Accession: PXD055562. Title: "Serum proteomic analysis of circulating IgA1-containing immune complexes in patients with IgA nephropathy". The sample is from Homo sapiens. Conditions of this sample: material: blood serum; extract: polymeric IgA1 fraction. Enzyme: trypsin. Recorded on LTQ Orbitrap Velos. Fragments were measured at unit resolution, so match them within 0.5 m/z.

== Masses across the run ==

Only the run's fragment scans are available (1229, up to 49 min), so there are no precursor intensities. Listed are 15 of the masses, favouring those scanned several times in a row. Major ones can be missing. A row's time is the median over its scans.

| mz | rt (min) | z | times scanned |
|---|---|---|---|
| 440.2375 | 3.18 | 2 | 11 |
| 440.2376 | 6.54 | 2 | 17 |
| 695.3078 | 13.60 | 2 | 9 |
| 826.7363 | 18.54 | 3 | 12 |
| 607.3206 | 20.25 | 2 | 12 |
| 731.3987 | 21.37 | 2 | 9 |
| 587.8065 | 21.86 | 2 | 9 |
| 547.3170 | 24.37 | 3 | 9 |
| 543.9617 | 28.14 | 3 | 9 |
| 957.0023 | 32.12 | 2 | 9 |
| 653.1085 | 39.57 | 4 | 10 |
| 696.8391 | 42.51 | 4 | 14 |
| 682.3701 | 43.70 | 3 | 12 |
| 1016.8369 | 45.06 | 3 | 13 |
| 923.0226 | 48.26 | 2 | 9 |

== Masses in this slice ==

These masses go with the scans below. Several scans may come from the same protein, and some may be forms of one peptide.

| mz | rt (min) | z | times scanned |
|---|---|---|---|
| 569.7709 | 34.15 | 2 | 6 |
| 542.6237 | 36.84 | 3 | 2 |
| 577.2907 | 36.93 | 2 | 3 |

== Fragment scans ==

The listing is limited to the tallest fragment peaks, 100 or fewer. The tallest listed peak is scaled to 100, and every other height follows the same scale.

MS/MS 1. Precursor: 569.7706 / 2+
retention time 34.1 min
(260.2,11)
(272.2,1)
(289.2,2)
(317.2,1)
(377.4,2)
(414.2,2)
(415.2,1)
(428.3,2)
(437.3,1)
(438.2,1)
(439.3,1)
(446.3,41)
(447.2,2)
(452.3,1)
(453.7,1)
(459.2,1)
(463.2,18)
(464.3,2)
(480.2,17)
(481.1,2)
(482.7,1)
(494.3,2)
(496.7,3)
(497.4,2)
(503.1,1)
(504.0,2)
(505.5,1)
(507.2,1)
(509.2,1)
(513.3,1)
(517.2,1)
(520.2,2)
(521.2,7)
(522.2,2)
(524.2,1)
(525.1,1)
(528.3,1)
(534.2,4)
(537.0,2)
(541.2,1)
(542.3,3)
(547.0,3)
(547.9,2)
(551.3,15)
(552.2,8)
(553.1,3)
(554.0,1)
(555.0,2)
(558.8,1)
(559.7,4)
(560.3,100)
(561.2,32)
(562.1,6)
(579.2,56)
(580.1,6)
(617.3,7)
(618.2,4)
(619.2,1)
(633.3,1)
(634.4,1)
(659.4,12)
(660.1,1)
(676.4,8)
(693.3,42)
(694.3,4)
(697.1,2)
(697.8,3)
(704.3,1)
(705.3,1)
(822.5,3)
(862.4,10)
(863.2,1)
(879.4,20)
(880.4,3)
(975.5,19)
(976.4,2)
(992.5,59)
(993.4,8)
Leading candidate: VCNYVNWIQ
How sure: secure, 99%
Competing matches: n/a
Protein: Trypsin (P00761, Sus scrofa), a common contaminant
Annotated peaks: 260.2 (y2) | 446.3 (y3) | 560.3 (y4) | 659.4 (y5) | 822.5 (y6) | 480.2 (b4) | 579.2 (b5) | 693.3 (b6) | 879.4 (b7) | 992.5 (b8) | 542.3 (y4-H2O) | 463.2 (b4-NH3) | 676.4 (b6-NH3) | 862.4 (b7-NH3) | 975.5 (b8-NH3) | 551.3 (a5) | 447.2 (y3 13C) | 464.3 (b4-NH3 13C) | 481.1 (b4 13C) | 580.1 (b5 13C) | 694.3 (b6 13C) | 863.2 (b7-NH3 13C) | 880.4 (b7 13C) | 976.4 (b8-NH3 13C) | 993.4 (b8 13C)

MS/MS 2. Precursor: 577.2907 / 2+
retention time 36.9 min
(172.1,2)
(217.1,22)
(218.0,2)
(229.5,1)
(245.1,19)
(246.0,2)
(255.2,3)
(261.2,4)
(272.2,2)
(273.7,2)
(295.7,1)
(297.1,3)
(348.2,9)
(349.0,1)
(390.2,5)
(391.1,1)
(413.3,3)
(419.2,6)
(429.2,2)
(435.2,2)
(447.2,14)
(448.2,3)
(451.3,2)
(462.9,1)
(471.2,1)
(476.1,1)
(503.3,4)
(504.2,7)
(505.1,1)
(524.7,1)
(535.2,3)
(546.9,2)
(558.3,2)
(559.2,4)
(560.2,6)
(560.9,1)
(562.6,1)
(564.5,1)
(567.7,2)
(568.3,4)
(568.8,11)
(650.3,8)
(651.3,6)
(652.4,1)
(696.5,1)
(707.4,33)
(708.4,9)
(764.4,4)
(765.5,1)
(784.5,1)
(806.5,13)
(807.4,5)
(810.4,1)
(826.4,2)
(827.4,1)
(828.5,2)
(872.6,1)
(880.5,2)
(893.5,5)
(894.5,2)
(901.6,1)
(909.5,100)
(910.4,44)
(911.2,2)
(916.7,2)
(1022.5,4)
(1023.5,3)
Leading candidate: MICVGFLEGGK
How sure: secure, 99%
Competing matches: n/a
Protein: Trypsin (P00761, Sus scrofa), a common contaminant
Annotated peaks: 261.2 (y3) | 390.2 (y4) | 503.3 (y5) | 650.3 (y6) | 707.4 (y7) | 806.5 (y8) | 909.5 (y9) | 1022.5 (y10) | 245.1 (b2) | 348.2 (b3) | 447.2 (b4) | 504.2 (b5) | 651.3 (b6) | 764.4 (b7) | 893.5 (b8) | 429.2 (b4-H2O) | 217.1 (a2) | 419.2 (a4) | 568.3 (p-H2O++) | 391.1 (y4 13C) | 448.2 (b4 13C) | 505.1 (b5 13C) | 652.4 (b6 13C) | 708.4 (y7 13C) | 765.5 (b7 13C) | 807.4 (y8 13C) | 894.5 (b8 13C) | 910.4 (y9 13C) | 1023.5 (y10 13C)

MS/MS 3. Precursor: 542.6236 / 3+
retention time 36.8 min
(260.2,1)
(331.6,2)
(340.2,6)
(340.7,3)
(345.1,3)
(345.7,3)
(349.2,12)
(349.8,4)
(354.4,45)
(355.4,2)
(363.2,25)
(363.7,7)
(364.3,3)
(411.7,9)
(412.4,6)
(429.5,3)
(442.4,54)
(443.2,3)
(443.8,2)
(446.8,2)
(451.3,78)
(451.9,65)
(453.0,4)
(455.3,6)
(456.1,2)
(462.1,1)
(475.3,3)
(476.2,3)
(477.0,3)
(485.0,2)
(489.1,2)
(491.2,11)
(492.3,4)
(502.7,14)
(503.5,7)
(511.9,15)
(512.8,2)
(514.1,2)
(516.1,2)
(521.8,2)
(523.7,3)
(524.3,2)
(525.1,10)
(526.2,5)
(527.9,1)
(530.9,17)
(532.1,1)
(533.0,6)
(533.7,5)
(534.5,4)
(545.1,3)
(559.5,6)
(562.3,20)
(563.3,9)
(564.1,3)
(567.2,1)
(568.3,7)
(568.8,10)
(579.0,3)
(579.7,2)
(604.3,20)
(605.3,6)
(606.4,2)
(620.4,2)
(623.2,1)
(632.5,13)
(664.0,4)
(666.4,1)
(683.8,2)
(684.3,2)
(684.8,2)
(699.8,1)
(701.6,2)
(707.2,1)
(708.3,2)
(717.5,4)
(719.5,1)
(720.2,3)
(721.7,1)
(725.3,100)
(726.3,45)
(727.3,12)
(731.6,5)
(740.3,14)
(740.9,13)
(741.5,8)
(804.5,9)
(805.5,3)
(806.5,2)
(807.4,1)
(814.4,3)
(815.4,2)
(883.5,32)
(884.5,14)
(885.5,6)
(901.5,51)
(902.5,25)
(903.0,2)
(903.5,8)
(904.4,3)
Leading candidate: SSSSCVPRLFSLTLK at M+1
How sure: outside chance, 35%
Competing matches: n/a
Protein: Phosphofurin acidic cluster sorting protein 1 (PACS1, Q6VY07), if the peptide is right
Annotated peaks: 411.7 (y7++) | 349.2 (b4) | 804.5 (b8) | 740.3 (b14++) | 805.5 (b8 13C)

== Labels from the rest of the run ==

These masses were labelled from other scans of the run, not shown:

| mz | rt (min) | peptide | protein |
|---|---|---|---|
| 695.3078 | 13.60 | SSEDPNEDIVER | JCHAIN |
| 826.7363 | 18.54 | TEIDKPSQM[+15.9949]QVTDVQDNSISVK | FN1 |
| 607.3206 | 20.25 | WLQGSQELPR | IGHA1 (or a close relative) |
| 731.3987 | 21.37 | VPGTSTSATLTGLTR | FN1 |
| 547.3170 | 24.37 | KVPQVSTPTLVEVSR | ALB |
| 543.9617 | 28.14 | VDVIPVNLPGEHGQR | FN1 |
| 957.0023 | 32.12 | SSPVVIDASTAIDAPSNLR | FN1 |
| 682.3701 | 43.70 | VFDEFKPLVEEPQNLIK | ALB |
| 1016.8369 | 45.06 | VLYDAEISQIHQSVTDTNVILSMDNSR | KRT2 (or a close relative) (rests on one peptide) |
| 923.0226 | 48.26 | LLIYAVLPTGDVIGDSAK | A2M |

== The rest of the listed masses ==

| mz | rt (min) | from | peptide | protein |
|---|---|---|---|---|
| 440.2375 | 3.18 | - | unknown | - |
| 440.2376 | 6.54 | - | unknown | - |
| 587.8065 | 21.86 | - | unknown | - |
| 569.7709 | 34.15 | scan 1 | VCNYVNWIQ | Trypsin (P00761) of Sus scrofa, a contaminant |
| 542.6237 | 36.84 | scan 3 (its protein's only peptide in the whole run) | SSSSCVPRLFSLTLK at M+1 (only a guess) | PACS1, if the peptide is right (rests on one peptide) |
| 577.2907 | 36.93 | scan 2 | MICVGFLEGGK | Trypsin (P00761) of Sus scrofa, a contaminant |
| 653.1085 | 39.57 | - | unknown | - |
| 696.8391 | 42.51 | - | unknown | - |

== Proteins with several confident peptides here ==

- Scans 1 and 2: 2 peptides of Trypsin (P00761, Sus scrofa), a common contaminant. These scans cover residues 168-178 and 217-225 of its 231 residues.